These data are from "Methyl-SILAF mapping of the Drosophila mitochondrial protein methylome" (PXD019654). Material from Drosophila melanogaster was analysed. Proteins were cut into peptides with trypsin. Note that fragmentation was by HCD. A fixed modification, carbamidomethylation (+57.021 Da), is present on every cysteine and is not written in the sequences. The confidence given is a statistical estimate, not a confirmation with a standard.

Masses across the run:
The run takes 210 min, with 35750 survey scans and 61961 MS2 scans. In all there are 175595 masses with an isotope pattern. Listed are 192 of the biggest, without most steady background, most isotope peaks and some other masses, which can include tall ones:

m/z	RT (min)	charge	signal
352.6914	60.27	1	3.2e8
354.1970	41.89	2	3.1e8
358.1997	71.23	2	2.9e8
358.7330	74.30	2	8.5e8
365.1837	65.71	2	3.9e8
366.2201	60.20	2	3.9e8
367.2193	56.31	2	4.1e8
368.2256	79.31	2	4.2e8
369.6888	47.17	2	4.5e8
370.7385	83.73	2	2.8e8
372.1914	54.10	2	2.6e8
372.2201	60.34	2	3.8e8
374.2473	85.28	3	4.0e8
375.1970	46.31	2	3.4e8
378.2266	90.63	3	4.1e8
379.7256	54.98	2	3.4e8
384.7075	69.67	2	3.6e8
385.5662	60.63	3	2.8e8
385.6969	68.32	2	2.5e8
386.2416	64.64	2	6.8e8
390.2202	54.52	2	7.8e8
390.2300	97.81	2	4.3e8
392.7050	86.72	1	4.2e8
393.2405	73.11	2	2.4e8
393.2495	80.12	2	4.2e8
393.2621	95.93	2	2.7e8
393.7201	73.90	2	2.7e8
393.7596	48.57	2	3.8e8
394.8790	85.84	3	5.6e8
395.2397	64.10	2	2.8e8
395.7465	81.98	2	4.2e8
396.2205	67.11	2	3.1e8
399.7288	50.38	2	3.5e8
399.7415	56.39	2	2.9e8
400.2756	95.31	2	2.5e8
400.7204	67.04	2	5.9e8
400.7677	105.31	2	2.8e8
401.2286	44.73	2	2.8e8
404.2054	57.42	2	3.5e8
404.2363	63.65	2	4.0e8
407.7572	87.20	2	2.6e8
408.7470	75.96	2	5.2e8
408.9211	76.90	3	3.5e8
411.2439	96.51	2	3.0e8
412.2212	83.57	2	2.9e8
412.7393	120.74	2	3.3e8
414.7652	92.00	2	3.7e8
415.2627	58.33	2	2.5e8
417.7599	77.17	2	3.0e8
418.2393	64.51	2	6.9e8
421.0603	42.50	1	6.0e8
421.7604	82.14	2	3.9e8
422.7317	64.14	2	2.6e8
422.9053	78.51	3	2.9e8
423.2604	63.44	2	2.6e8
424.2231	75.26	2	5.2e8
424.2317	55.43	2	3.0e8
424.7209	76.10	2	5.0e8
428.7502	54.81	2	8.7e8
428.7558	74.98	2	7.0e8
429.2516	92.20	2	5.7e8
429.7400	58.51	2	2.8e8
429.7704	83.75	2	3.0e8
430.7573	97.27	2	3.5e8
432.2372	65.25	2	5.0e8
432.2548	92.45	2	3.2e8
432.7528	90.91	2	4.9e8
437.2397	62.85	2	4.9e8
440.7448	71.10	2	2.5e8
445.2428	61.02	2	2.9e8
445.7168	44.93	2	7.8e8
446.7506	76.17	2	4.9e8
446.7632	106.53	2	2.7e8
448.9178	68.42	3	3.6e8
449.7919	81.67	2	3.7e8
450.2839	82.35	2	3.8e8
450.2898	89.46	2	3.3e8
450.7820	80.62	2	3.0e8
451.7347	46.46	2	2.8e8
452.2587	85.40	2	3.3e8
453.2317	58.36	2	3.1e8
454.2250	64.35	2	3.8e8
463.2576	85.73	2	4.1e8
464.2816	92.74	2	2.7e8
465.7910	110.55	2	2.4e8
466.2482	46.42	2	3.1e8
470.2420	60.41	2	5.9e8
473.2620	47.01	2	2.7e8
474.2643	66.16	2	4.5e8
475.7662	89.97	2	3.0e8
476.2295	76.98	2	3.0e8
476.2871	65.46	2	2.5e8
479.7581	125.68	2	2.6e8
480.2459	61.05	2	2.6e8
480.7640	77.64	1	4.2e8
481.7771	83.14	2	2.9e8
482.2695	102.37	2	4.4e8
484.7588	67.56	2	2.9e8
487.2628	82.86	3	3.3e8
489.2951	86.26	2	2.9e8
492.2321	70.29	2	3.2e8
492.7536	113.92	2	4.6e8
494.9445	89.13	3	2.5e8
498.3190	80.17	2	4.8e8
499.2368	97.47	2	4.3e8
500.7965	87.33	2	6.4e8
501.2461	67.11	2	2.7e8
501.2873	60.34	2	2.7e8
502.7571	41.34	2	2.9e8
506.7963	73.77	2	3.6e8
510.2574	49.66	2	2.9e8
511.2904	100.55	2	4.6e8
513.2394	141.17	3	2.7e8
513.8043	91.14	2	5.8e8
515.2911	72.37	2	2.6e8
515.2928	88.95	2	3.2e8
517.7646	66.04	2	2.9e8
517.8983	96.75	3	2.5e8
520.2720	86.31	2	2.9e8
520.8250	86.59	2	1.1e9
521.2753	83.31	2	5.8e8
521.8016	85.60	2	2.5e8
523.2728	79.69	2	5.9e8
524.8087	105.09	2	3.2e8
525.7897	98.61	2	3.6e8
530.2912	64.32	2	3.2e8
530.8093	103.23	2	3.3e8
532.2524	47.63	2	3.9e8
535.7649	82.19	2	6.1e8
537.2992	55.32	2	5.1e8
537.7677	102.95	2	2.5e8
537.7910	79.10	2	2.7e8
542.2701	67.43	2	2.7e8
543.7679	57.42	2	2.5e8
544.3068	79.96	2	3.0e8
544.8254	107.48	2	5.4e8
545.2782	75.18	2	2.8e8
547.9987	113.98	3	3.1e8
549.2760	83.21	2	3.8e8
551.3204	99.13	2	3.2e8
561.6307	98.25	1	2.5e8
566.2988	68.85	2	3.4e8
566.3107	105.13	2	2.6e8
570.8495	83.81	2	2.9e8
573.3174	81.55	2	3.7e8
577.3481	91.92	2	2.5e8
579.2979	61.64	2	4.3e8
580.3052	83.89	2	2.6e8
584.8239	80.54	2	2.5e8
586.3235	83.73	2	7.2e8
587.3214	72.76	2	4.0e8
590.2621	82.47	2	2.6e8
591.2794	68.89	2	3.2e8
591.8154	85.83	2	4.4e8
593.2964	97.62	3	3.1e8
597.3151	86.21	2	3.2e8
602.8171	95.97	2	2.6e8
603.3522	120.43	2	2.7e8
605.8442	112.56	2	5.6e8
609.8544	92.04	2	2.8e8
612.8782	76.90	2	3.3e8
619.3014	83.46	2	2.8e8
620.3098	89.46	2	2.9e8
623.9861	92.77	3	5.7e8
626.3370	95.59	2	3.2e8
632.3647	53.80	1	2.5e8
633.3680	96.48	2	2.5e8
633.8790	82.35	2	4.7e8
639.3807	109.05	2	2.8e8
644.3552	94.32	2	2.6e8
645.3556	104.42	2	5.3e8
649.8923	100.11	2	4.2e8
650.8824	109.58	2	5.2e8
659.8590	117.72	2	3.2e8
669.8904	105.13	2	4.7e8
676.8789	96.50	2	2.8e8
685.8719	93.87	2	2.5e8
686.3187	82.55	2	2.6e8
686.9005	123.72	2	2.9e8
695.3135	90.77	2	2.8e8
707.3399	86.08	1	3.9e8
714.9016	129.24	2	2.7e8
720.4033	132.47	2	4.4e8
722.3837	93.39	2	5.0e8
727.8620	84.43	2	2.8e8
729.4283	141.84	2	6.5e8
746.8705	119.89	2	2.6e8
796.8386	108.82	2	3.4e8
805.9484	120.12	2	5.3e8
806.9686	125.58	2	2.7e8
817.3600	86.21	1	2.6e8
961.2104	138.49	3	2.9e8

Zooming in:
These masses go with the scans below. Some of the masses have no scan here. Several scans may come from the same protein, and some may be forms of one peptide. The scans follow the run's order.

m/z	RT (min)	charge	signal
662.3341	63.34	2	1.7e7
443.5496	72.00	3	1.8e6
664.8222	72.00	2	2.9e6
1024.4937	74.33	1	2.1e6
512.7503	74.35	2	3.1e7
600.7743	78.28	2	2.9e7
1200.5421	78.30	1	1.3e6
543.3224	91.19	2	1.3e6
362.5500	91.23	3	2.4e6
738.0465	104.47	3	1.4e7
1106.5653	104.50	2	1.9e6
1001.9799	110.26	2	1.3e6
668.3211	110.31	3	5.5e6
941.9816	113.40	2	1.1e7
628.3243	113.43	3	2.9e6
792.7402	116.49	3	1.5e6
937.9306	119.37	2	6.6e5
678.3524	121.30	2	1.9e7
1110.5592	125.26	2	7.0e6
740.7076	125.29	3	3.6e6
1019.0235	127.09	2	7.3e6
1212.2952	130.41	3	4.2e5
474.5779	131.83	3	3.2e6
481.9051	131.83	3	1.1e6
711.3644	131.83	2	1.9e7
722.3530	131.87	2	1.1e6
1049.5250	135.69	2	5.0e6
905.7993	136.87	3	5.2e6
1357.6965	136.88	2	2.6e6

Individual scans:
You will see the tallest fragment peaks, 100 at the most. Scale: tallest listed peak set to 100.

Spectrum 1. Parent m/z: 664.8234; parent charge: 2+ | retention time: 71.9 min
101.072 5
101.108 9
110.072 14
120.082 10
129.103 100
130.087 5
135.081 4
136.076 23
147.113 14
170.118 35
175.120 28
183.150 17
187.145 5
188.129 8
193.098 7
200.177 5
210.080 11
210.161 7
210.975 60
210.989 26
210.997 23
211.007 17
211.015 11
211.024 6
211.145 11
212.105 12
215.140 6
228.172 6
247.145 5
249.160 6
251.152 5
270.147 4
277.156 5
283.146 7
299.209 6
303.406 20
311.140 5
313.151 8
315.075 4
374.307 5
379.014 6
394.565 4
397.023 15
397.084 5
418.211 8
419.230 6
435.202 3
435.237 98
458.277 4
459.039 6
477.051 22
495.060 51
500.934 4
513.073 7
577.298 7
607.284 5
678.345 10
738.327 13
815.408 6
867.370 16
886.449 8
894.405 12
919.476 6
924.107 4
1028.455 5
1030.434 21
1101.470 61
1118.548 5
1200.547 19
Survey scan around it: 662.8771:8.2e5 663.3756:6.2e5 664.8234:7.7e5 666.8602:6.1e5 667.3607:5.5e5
Match: KVAYEMGDPYR - 99%
Annotation: 101.108 a1 | 136.076 Y immonium | 175.120 y1 | 200.177 a2 | 210.161 b2-H2O | 211.145 b2-NH3 | 228.172 b2 | 299.209 b3 | 418.211 y3-NH3 | 435.237 y3 | 607.284 y5 | 738.327 y6 | 867.370 y7 | 894.405 b8 | 1030.434 y8 | 1101.470 y9 | 1200.547 y10

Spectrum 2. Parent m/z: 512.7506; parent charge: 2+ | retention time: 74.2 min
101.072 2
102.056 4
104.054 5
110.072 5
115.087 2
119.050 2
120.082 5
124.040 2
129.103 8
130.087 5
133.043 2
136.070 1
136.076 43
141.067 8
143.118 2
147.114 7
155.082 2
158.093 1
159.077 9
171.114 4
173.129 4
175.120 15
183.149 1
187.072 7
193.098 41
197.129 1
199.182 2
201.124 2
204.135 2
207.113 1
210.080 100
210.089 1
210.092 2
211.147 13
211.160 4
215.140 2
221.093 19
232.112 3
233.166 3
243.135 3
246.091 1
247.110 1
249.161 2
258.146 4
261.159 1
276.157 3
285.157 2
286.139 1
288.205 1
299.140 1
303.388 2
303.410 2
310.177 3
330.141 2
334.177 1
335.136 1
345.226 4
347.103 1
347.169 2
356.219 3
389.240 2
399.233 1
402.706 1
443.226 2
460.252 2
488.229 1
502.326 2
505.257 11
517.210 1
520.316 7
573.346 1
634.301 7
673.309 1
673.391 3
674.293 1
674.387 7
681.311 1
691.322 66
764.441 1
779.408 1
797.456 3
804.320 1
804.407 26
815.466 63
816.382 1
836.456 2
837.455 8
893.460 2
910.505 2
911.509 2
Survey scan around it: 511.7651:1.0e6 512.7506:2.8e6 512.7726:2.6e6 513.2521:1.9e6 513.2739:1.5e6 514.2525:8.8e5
Match: GYLGECGIR - 99%
Annotation: 102.056 E immonium | 133.043 C(cam) immonium | 136.076 Y immonium | 158.093 y1-NH3 | 175.120 y1 | 193.098 a2 | 221.093 b2 | 288.205 y2 | 334.177 b3 | 345.226 y3 | 347.103 internal-GEC | 402.706 y7^2+ | 488.229 y4-NH3 | 505.257 y4 | 634.301 y5 | 673.309 y6-H2O | 674.293 y6-NH3 | 691.322 y6 | 804.407 y7
Probably mixed in: GEYGNLIEK (2+, m/z 511.76): 147.114 y1 | 187.072 b2 | 276.157 y2 | 389.240 y3 | 502.326 y4 | 673.391 y6 | 836.456 y7

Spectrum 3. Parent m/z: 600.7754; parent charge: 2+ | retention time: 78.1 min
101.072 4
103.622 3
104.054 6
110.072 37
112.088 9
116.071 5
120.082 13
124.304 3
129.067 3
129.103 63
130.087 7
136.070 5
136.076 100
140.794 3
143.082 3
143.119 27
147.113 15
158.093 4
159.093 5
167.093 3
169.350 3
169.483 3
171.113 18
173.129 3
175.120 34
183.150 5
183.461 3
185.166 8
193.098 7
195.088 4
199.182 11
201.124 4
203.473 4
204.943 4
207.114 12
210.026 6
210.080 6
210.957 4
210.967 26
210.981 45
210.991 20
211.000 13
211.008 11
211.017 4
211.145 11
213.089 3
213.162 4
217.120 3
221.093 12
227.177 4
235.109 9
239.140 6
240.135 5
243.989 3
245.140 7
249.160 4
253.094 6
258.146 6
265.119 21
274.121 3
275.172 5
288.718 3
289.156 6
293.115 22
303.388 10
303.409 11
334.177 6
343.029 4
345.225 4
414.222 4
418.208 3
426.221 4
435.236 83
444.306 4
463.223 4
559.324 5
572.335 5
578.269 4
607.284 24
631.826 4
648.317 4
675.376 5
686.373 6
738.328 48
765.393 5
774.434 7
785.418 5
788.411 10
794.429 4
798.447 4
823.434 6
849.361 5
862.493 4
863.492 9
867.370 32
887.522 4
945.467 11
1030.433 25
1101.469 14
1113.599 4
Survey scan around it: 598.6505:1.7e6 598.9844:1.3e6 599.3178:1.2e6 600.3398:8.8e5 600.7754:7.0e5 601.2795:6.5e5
Compared with scan 1, the neutral mass is about 128.10 Da lighter. Shared peaks include scan 1's y1, y3, y5, y6, y7, y8 and y9. Moved by the same mass: that scan's b3 to 171.113 (b2 here).
Match: VAYEMGDPYR - 99%
Annotation: 104.054 M immonium | 112.088 R-NH3 immonium | 136.076 Y immonium | 143.119 a2 | 158.093 y1-NH3 | 171.113 b2 | 175.120 y1 | 334.177 b3 | 418.208 y3-NH3 | 435.236 y3 | 463.223 b4 | 607.284 y5 | 738.328 y6 | 849.361 y7-H2O | 867.370 y7 | 1030.433 y8 | 1101.469 y9

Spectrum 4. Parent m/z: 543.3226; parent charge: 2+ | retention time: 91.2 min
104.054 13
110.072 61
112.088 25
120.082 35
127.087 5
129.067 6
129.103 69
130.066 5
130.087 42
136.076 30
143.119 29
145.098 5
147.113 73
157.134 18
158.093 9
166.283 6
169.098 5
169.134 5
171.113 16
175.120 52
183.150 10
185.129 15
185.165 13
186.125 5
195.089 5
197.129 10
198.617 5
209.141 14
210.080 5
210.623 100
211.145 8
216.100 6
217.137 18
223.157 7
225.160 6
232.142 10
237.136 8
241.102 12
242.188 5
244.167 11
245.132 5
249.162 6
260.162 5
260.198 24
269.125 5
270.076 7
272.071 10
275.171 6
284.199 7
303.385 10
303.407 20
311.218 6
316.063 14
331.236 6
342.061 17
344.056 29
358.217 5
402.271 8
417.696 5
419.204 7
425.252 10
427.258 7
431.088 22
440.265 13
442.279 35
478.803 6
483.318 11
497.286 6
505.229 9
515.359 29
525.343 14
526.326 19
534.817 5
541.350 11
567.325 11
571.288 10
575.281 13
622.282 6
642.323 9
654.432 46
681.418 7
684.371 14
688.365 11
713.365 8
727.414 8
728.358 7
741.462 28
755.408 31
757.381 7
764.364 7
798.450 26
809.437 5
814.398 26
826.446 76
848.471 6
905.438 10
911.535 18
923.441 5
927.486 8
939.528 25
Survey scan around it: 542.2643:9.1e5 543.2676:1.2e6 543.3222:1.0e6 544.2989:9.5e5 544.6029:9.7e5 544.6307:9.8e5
Match: ERDGILAALK - 99%
Annotation: 112.088 R-NH3 immonium | 129.103 y1-H2O | 130.087 y1-NH3 | 147.113 y1 | 242.188 y2-H2O | 260.198 y2 | 269.125 b2-NH3 | 284.199 internal-GIL | 331.236 y3 | 402.271 y4 | 478.803 y9^2+ | 515.359 y5 | 571.288 b5 | 684.371 b6 | 727.414 a7 | 755.408 b7 | 798.450 a8 | 826.446 b8 | 911.535 a9 | 939.528 b9

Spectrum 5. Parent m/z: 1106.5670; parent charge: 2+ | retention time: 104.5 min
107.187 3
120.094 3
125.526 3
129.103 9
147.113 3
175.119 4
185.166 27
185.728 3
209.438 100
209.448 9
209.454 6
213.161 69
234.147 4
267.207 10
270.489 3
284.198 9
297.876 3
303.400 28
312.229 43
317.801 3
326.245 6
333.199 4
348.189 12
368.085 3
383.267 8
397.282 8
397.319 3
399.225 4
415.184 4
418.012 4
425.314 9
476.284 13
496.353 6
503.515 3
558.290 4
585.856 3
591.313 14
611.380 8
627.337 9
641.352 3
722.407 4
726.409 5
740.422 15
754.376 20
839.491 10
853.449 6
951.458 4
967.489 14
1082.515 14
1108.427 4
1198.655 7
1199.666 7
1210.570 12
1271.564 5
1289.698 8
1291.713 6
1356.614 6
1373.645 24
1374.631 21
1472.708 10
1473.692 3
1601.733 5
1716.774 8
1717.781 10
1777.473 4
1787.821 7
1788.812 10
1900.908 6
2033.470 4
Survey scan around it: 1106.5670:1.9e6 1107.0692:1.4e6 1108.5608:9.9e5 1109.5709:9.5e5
Match: VLVLADEVYQDNVYDKNSK - 99%
Annotation: 129.103 y1-H2O | 147.113 y1 | 185.166 a2 | 213.161 b2 | 234.147 y2 | 284.198 internal-VLA | 312.229 b3 | 326.245 internal-LVL | 348.189 y3 | 397.282 internal-LVLA | 397.319 a4 | 399.225 internal-VLAD | 415.184 internal-ADEV | 425.314 b4 | 476.284 y4 | 496.353 b5 | 591.313 y5 | 611.380 b6 | 722.407 b7-H2O | 740.422 b7 | 754.376 y6 | 839.491 b8 | 853.449 y7 | 967.489 y8 | 1082.515 y9 | 1210.570 y10 | 1356.614 y11-NH3 | 1373.645 y11 | 1472.708 y12 | 1716.774 y14 | 1717.781 y14 M+1 | 1787.821 y15 | 1788.812 y15 M+1 | 1900.908 y16

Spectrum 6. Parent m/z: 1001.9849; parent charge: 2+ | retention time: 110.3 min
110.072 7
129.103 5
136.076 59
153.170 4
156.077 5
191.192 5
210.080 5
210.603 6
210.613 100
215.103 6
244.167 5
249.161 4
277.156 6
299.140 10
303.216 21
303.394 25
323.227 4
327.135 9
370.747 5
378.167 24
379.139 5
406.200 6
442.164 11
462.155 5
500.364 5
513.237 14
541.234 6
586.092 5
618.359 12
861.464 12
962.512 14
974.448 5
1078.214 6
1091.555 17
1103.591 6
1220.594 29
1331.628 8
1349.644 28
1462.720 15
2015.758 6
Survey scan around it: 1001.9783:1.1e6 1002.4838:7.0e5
Match: VDYYLEEETGWSLDRK - 90%
Annotation: 129.103 y1-H2O | 136.076 Y immonium | 215.103 b2 | 249.161 internal-YL-CO | 277.156 internal-YL | 299.140 internal-YY-CO | 303.216 y2 | 327.135 internal-YY | 378.167 b3 | 406.200 internal-YLE | 442.164 internal-DYY | 513.237 a4 | 541.234 b4 | 618.359 y5 | 861.464 y7 | 962.512 y8 | 1091.555 y9 | 1220.594 y10 | 1331.628 y11-H2O | 1349.644 y11 | 1462.720 y12

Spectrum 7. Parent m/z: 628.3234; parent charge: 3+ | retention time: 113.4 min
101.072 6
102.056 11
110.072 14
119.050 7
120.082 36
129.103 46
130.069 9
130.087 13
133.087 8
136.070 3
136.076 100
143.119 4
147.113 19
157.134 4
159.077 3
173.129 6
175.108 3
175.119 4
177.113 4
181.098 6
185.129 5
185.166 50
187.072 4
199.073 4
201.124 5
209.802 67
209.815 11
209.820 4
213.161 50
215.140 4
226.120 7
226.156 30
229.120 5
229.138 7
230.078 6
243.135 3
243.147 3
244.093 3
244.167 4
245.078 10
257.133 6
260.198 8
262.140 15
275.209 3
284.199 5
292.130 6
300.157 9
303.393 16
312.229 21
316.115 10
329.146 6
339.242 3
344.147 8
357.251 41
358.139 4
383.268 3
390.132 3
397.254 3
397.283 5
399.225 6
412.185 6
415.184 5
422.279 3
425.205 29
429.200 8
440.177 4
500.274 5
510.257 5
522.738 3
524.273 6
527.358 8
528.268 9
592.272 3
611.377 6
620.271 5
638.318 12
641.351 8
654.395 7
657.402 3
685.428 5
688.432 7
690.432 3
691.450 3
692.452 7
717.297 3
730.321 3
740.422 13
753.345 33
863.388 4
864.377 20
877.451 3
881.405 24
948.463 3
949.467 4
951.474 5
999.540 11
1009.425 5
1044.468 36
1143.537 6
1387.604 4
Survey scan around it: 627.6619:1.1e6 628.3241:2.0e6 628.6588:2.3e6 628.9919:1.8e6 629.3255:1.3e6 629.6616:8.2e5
Relative to scan 5, the neutral mass is about 329.17 Da lighter. Recurring here: scan 5's b2, b3, b6, b7 and y1. Moved by the same mass: scan 5's y5 to 262.140 (y2 here), y6 to 425.205 (y3 here), y7 to 524.273 (y4 here), y8 to 638.318 (y5 here), y9 to 753.345 (y6 here).
Match: VLVLADEVYQDNVYDK - 99%
Annotation: 101.072 Q immonium | 102.056 E immonium | 129.103 y1-H2O | 130.087 y1-NH3 | 136.076 Y immonium | 147.113 y1 | 157.134 internal-LA-CO | 159.077 internal-AD-CO | 185.129 internal-LA | 185.166 a2 | 187.072 internal-AD | 201.124 internal-EV-CO | 213.161 b2 | 229.120 internal-EV | 230.078 internal-DN | 244.093 internal-QD | 245.078 internal-DE | 262.140 y2 | 284.199 internal-VLA | 292.130 internal-YQ | 300.157 internal-LAD | 312.229 b3 | 316.115 internal-ADE | 329.146 internal-DNV | 344.147 internal-DEV | 358.139 internal-QDN | 397.283 internal-LVLA | 399.225 internal-VLAD | 415.184 internal-ADEV | 425.205 y3 | 429.200 internal-LADE | 522.738 y8^2+ | 524.273 y4 | 611.377 b6 | 638.318 y5 | 740.422 b7 | 753.345 y6 | 863.388 y7-H2O | 864.377 y7-NH3 | 881.405 y7 | 1044.468 y8 | 1143.537 y9 | 1387.604 y11

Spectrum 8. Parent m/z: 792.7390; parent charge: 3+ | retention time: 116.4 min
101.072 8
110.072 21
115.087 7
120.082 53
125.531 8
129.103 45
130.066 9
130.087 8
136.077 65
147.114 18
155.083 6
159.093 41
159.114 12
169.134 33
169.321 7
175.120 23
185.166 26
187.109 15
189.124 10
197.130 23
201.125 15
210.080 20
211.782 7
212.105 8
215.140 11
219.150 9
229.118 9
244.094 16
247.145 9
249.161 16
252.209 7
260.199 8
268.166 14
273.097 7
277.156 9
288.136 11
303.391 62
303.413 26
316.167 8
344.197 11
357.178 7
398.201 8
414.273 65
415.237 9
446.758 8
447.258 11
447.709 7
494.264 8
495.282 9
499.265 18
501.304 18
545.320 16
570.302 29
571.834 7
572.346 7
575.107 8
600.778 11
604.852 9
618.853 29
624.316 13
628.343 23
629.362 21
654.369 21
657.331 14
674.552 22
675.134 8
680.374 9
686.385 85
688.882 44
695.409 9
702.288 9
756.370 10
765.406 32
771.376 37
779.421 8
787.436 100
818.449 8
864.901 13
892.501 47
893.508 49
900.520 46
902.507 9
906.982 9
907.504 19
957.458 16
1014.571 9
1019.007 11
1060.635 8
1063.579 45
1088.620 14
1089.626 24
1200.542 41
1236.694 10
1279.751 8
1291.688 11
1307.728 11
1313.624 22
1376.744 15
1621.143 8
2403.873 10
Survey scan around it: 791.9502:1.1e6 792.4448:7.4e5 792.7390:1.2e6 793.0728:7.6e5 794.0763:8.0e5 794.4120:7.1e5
Match: RDGGIASNWQDIYLTGGASPGIK - 99%
Annotation: 101.072 Q immonium | 129.103 y1-H2O | 130.087 y1-NH3 | 136.077 Y immonium | 147.114 y1 | 159.093 W immonium | 159.114 y3^2+ | 260.199 y2 | 268.166 internal-PGI | 357.178 internal-QDI | 414.273 y4 | 499.265 b5 | 501.304 y5 | 570.302 b6 | 572.346 y6 | 600.778 b11^2+ | 629.362 y7 | 657.331 b7 | 686.385 y8 | 771.376 b8 | 787.436 y9 | 900.520 y10 | 957.458 b9 | 1063.579 y11 | 1200.542 b11 | 1291.688 y13 | 1313.624 b12

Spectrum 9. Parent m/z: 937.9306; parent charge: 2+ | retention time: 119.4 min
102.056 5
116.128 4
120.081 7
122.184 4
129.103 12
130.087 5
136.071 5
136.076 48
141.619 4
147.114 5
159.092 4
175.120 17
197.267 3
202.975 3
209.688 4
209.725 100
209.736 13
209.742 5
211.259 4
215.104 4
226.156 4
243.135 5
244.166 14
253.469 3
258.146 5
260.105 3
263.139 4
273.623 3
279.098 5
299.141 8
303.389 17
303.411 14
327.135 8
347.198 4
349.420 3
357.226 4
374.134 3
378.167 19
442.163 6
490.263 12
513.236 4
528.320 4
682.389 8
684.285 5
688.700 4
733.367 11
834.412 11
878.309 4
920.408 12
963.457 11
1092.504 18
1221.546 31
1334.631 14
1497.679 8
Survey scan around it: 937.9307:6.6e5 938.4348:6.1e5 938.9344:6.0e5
Compared with scan 6, the neutral mass is about 128.11 Da lighter. Recurring here: that scan's b2 and b3. Shifted by that mass: that scan's y5 to 490.263 (y4 here), y7 to 733.367 (y6 here), y8 to 834.412 (y7 here), y9 to 963.457 (y8 here), y10 to 1092.504 (y9 here).
Match: VDYYLEEETGWSLDR - 99%
Annotation: 102.056 E immonium | 136.076 Y immonium | 159.092 W immonium | 175.120 y1 | 215.104 b2 | 378.167 b3 | 442.163 internal-DYY | 490.263 y4 | 733.367 y6 | 834.412 y7 | 963.457 y8 | 1092.504 y9 | 1221.546 y10 | 1334.631 y11

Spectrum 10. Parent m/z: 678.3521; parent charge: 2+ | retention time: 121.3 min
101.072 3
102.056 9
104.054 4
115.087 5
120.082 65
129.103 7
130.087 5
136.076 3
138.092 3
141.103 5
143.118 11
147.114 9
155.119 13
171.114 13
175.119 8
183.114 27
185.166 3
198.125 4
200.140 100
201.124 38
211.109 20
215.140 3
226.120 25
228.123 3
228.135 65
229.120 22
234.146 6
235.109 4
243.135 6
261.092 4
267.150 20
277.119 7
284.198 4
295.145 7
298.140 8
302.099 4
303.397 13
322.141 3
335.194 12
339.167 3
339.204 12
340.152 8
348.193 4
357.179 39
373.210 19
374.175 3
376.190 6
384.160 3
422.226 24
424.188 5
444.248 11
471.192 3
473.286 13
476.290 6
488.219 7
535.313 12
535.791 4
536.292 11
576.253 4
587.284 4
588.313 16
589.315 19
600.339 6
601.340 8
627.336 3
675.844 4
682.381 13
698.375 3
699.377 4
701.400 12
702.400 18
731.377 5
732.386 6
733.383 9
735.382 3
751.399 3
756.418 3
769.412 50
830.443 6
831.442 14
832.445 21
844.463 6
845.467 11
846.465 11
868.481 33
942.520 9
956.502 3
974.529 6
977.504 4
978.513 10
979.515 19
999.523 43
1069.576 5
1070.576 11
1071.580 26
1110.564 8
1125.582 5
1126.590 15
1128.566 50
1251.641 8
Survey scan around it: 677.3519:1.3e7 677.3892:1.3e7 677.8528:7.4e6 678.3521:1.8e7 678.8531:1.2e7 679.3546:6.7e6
Match: NLEMVSFLSTSK - 99%
Annotation: 102.056 E immonium | 104.054 M immonium | 120.082 F immonium | 129.103 y1-H2O | 130.087 y1-NH3 | 147.114 y1 | 183.114 internal-LS-H2O | 200.140 a2 | 201.124 internal-LS | 211.109 b2-NH3 | 215.140 internal-LE-CO | 228.135 b2 | 234.146 y2 | 235.109 internal-SF | 243.135 internal-LE | 261.092 internal-EM | 335.194 y3 | 339.167 b3-H2O | 340.152 b3-NH3 | 348.193 internal-SFL | 357.179 b3 | 374.175 internal-LEM | 422.226 y4 | 471.192 b4-NH3 | 488.219 b4 | 535.313 y5 | 587.284 b5 | 682.381 y6 | 751.399 y7-H2O | 769.412 y7 | 868.481 y8 | 999.523 y9 | 1110.564 y10-H2O | 1128.566 y10
Probably mixed in: GLLPQLMGVAPEK (2+, m/z 676.89): 171.114 b2 | 284.198 b3 | 373.210 y3 | 444.248 y4 | 600.339 y6 | 731.377 y7 | 844.463 y8 | 1069.576 y10

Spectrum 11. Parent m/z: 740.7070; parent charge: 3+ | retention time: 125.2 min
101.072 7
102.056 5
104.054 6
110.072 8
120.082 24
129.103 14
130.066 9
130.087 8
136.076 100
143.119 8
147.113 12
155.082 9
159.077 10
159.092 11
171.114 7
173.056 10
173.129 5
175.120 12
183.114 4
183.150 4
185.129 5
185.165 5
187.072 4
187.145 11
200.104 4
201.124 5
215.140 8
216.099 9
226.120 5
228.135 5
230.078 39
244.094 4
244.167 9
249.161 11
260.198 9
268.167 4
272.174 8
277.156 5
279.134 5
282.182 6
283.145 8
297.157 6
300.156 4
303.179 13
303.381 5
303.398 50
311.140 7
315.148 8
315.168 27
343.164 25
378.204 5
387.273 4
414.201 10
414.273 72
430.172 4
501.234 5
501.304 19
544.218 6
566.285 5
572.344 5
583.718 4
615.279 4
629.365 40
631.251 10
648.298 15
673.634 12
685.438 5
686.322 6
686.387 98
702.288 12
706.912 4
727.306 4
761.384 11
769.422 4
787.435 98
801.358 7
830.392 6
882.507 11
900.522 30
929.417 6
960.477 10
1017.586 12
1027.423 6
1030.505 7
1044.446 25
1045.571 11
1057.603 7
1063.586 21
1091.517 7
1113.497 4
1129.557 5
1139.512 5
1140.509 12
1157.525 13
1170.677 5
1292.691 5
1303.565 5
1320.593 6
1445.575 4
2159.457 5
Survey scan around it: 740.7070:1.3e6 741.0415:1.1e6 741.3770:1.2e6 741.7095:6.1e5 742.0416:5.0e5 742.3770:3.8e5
Against scan 8, this peptide measures about 156.10 Da lighter. Recurring here: scan 8's y4, y5, y6, y7, y8, y9, y10 and y11. Moved by the same mass: that scan's b5 to 343.164 (b4 here), b6 to 414.201 (b5 here), b7 to 501.234 (b6 here), b8 to 615.279 (b7 here), b9 to 801.358 (b8 here).
Match: DGGIASNWQDIYLTGGASPGIK - 99%
Annotation: 101.072 Q immonium | 129.103 y1-H2O | 130.087 y1-NH3 | 136.076 Y immonium | 143.119 internal-GI-CO | 147.113 y1 | 155.082 internal-PG | 159.077 internal-AS | 159.092 W immonium | 171.114 internal-GI | 173.056 b2 | 185.129 internal-IA | 187.145 internal-LT-CO | 215.140 internal-LT | 216.099 internal-TGG | 228.135 internal-GGI | 230.078 b3 | 244.094 internal-QD | 249.161 internal-IY-CO | 260.198 y2 | 268.167 internal-PGI | 277.156 internal-IY | 315.148 internal-WQ | 315.168 a4 | 343.164 b4 | 378.204 internal-YLT | 414.201 b5 | 414.273 y4 | 430.172 internal-WQD | 501.234 b6 | 501.304 y5 | 544.218 internal-NWQD | 572.344 y6 | 615.279 b7 | 629.365 y7 | 686.387 y8 | 769.422 y9-H2O | 787.435 y9 | 801.358 b8 | 882.507 y10-H2O | 900.522 y10 | 929.417 b9 | 1027.423 b10-NH3 | 1044.446 b10 | 1045.571 y11-H2O | 1063.586 y11 | 1139.512 b11-H2O | 1140.509 b11-NH3 | 1157.525 b11 | 1303.565 b12-NH3 | 1320.593 b12

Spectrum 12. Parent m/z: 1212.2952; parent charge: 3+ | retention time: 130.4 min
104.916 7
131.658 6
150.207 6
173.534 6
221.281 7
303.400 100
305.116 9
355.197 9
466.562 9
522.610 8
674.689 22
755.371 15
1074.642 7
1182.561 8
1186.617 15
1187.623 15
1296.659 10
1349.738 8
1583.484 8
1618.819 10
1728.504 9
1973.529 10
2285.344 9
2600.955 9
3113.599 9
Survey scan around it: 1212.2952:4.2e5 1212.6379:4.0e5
Match: SITAALCSTTAGQVAVSALVNPPQPGEPSYDLYKK picked at isotope +1 - 60% / something else - 40%
Annotation: 355.197 b4-H2O | 1182.561 y10-NH3 | 1186.617 y22^2+ | 1296.659 y11 | 1618.819 b17

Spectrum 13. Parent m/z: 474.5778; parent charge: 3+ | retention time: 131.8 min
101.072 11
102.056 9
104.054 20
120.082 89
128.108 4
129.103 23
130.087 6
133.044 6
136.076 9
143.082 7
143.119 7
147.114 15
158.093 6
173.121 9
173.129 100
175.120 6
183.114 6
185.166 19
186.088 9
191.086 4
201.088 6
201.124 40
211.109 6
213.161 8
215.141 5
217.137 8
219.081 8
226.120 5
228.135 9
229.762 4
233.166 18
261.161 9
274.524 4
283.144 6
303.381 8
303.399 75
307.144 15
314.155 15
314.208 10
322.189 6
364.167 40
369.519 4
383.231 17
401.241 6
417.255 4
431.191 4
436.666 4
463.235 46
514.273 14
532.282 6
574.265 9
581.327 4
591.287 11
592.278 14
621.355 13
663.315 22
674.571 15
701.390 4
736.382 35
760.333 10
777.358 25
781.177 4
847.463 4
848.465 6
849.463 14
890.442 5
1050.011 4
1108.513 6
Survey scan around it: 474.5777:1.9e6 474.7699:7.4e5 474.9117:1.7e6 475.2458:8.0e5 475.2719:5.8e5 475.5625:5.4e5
Match: SILSMINAEVGCK - 99%
Annotation: 102.056 E immonium | 104.054 M immonium | 129.103 y1-H2O | 130.087 y1-NH3 | 133.044 C(cam) immonium | 147.114 y1 | 158.093 internal-NA-CO | 173.129 a2 | 183.114 b2-H2O | 186.088 internal-NA | 191.086 internal-SM-CO | 201.088 internal-AE | 201.124 b2 | 219.081 internal-SM | 228.135 internal-IN | 307.144 y2 | 314.208 b3 | 364.167 y3 | 383.231 b4-H2O | 401.241 b4 | 463.235 y4 | 514.273 b5-H2O | 532.282 b5 | 574.265 y5-H2O | 592.278 y5 | 663.315 y6 | 760.333 y7-NH3 | 777.358 y7 | 890.442 y8 | 1108.513 y10

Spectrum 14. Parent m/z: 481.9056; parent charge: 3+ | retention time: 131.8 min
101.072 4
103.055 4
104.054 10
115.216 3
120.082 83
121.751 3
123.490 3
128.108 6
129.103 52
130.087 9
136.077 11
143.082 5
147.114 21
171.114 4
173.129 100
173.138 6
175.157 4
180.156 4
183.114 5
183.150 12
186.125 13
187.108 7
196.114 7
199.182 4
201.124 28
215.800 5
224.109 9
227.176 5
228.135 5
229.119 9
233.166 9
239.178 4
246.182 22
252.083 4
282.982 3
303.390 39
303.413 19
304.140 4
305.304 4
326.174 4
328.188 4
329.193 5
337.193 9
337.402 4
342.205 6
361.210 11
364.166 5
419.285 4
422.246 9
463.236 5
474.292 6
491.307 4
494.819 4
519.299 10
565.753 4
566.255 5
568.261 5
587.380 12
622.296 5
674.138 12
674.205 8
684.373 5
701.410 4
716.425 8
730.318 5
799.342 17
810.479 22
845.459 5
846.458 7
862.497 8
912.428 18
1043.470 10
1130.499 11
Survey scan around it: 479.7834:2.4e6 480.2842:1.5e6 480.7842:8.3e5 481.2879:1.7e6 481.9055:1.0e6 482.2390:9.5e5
Against scan 13, this peptide measures about 21.98 Da heavier. The peaks in common include that scan's b2, y1, y3 and y4. Moved by the same mass: scan 13's y7 to 799.342, y8 to 912.428, y10 to 1130.499.
Match: SILSMINAEVGCK + a sodium ion in place of a proton (+21.982 Da) (site open) - 90%
Annotation: 104.054 M immonium | 129.103 y1-H2O | 130.087 y1-NH3 | 147.114 y1 | 173.129 a2 | 183.114 b2-H2O | 201.124 b2 | 364.166 y3 | 463.236 y4 | 565.753 y10^2+ | 566.255 y10^2+ M+1 | 622.296 y11^2+ | 799.342 y7 | 912.428 y8 | 1043.470 y9 | 1130.499 y10

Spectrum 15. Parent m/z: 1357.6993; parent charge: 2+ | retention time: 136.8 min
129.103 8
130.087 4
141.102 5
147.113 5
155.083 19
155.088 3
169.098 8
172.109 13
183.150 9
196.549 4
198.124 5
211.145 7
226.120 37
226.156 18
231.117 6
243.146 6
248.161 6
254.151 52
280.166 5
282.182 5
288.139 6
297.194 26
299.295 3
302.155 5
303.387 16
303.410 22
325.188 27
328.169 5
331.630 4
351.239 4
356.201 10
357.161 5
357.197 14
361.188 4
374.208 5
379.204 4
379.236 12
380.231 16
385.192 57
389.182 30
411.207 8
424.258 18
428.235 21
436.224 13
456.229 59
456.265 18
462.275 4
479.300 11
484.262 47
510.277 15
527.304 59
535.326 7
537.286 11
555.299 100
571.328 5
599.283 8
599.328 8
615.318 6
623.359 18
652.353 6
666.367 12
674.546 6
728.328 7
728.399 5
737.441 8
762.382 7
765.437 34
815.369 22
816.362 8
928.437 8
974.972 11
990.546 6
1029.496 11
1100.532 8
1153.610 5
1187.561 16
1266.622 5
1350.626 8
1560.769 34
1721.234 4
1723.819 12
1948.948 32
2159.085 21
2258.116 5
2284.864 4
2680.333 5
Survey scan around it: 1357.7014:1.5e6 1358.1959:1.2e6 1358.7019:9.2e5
Match: APGVMVPIPQYPLYSATISEYGMTK picked at isotope +1 - 99%
Annotation: 129.103 y1-H2O | 130.087 y1-NH3 | 141.102 a2 | 147.113 y1 | 155.083 internal-PG | 169.098 b2 | 183.150 internal-PI-CO | 198.124 a3 | 211.145 internal-PI | 226.120 b3 | 231.117 internal-VM | 248.161 y2 | 254.151 internal-PGV | 288.139 internal-GVM | 297.194 a4 | 325.188 b4 | 328.169 internal-MVP | 361.188 y3-H2O | 374.208 internal-YPL | 379.204 y3 | 385.192 internal-PGVM | 389.182 internal-PQY | 428.235 a5 | 436.224 y4 | 456.229 b5 | 484.262 internal-PGVMV | 527.304 a6 | 537.286 b6-H2O | 555.299 b6 | 599.283 y5 | 652.353 b7 | 728.328 y6 | 737.441 a8 | 762.382 internal-PQYPLY | 765.437 b8 | 815.369 y7 | 928.437 y8 | 974.972 y17^2+ | 990.546 b10 | 1029.496 y9 | 1100.532 y10 | 1153.610 b11 | 1187.561 y11 | 1350.626 y12 | 1560.769 y14 | 1723.819 y15 | 1948.948 y17 | 2159.085 y19 | 2258.116 y20

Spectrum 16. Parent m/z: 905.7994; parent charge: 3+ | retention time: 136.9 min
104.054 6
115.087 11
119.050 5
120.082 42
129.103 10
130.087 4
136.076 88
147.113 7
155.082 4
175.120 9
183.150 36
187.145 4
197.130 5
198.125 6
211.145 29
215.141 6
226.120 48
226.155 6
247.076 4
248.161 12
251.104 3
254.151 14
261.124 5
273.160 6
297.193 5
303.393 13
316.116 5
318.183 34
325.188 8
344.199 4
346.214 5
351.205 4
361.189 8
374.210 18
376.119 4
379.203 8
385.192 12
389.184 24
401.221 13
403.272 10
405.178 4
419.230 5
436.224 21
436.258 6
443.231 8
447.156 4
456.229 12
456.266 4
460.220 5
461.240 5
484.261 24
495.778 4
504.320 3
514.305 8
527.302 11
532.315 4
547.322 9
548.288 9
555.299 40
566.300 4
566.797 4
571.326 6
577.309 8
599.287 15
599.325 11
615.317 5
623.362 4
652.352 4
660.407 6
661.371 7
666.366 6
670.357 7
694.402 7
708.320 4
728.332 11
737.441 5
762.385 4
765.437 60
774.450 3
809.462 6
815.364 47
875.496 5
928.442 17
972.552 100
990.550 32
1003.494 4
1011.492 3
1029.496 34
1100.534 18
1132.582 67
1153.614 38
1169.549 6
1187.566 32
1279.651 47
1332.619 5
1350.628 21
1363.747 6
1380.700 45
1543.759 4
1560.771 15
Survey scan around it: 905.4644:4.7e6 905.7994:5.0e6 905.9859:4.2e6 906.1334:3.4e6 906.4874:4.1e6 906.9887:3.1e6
Match: APGVMVPIPQYPLYSATISEYGMTK picked at isotope +2 - 99%
Annotation: 104.054 M immonium | 129.103 y1-H2O | 130.087 y1-NH3 | 136.076 Y immonium | 147.113 y1 | 155.082 internal-PG | 183.150 internal-PI-CO | 187.145 internal-TI-CO | 197.130 internal-VP | 198.125 a3 | 211.145 internal-PI | 215.141 internal-TI | 226.120 b3 | 248.161 y2 | 251.104 internal-YS | 254.151 internal-PGV | 261.124 internal-YP | 297.193 a4 | 325.188 b4 | 361.189 y3-H2O | 374.210 internal-YPL | 379.203 y3 | 385.192 internal-PGVM | 389.184 internal-PQY | 436.224 y4 | 436.258 internal-PIPQ | 456.229 b5 | 461.240 internal-PLYS | 484.261 internal-PGVMV | 527.302 a6 | 555.299 b6 | 599.287 y5 | 599.325 internal-PIPQY | 652.352 b7 | 728.332 y6 | 737.441 a8 | 762.385 internal-PQYPLY | 765.437 b8 | 815.364 y7 | 928.442 y8 | 990.550 b10 | 1011.492 y9-H2O | 1029.496 y9 | 1100.534 y10 | 1153.614 b11 | 1169.549 y11-H2O | 1187.566 y11 | 1332.619 y12-H2O | 1350.628 y12 | 1363.747 b13 | 1560.771 y14

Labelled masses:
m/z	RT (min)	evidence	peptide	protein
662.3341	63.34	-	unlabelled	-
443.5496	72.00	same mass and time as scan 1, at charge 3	KVAYEMGDPYR	Alat
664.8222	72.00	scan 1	KVAYEMGDPYR	Alat
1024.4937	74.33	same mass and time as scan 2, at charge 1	GYLGECGIR	Alat
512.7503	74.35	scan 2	GYLGECGIR	Alat
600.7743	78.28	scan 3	VAYEMGDPYR	Alat
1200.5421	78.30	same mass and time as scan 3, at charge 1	VAYEMGDPYR	Alat
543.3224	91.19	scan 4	ERDGILAALK	Alat
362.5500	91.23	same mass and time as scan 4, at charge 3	ERDGILAALK	Alat
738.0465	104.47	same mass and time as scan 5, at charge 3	VLVLADEVYQDNVYDKNSK	Alat
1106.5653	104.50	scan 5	VLVLADEVYQDNVYDKNSK	Alat
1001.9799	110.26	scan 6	VDYYLEEETGWSLDRK	Alat
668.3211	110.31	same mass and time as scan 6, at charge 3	VDYYLEEETGWSLDRK	Alat
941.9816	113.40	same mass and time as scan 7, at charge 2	VLVLADEVYQDNVYDK	Alat
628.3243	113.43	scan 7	VLVLADEVYQDNVYDK	Alat
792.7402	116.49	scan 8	RDGGIASNWQDIYLTGGASPGIK	Alat
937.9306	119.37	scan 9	VDYYLEEETGWSLDR	Alat
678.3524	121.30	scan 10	NLEMVSFLSTSK	Alat
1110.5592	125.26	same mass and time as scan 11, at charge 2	DGGIASNWQDIYLTGGASPGIK	Alat
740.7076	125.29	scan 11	DGGIASNWQDIYLTGGASPGIK	Alat
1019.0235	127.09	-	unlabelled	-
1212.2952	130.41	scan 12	SITAALCSTTAGQVAVSALVNPPQPGEPSYDLYKK picked at isotope +1 (uncertain)	Alat, if the peptide is right
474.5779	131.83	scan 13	SILSMINAEVGCK	Alat
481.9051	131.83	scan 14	SILSMINAEVGCK + a sodium ion in place of a proton (+21.982 Da) (site open)	Alat
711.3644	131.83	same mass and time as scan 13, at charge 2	SILSMINAEVGCK	Alat
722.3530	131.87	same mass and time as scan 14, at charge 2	SILSMINAEVGCK, carrying a sodium ion in place of a proton (+21.982 Da) at an undetermined site	Alat
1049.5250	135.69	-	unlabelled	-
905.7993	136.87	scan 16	APGVMVPIPQYPLYSATISEYGMTK picked at isotope +2	Alat
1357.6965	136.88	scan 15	APGVMVPIPQYPLYSATISEYGMTK picked at isotope +1	Alat

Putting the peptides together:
- Scans 1, 2, 3, 4, 5, 6, 7, 8, 9, 10, 11, 13, 14, 15 and 16: 13 peptides of alanine transaminase (Alat, Q9VYD9). These scans cover residues 223-299, 347-365, 371-402 and 457-466 of its 575 residues. Scan 12 may belong here too.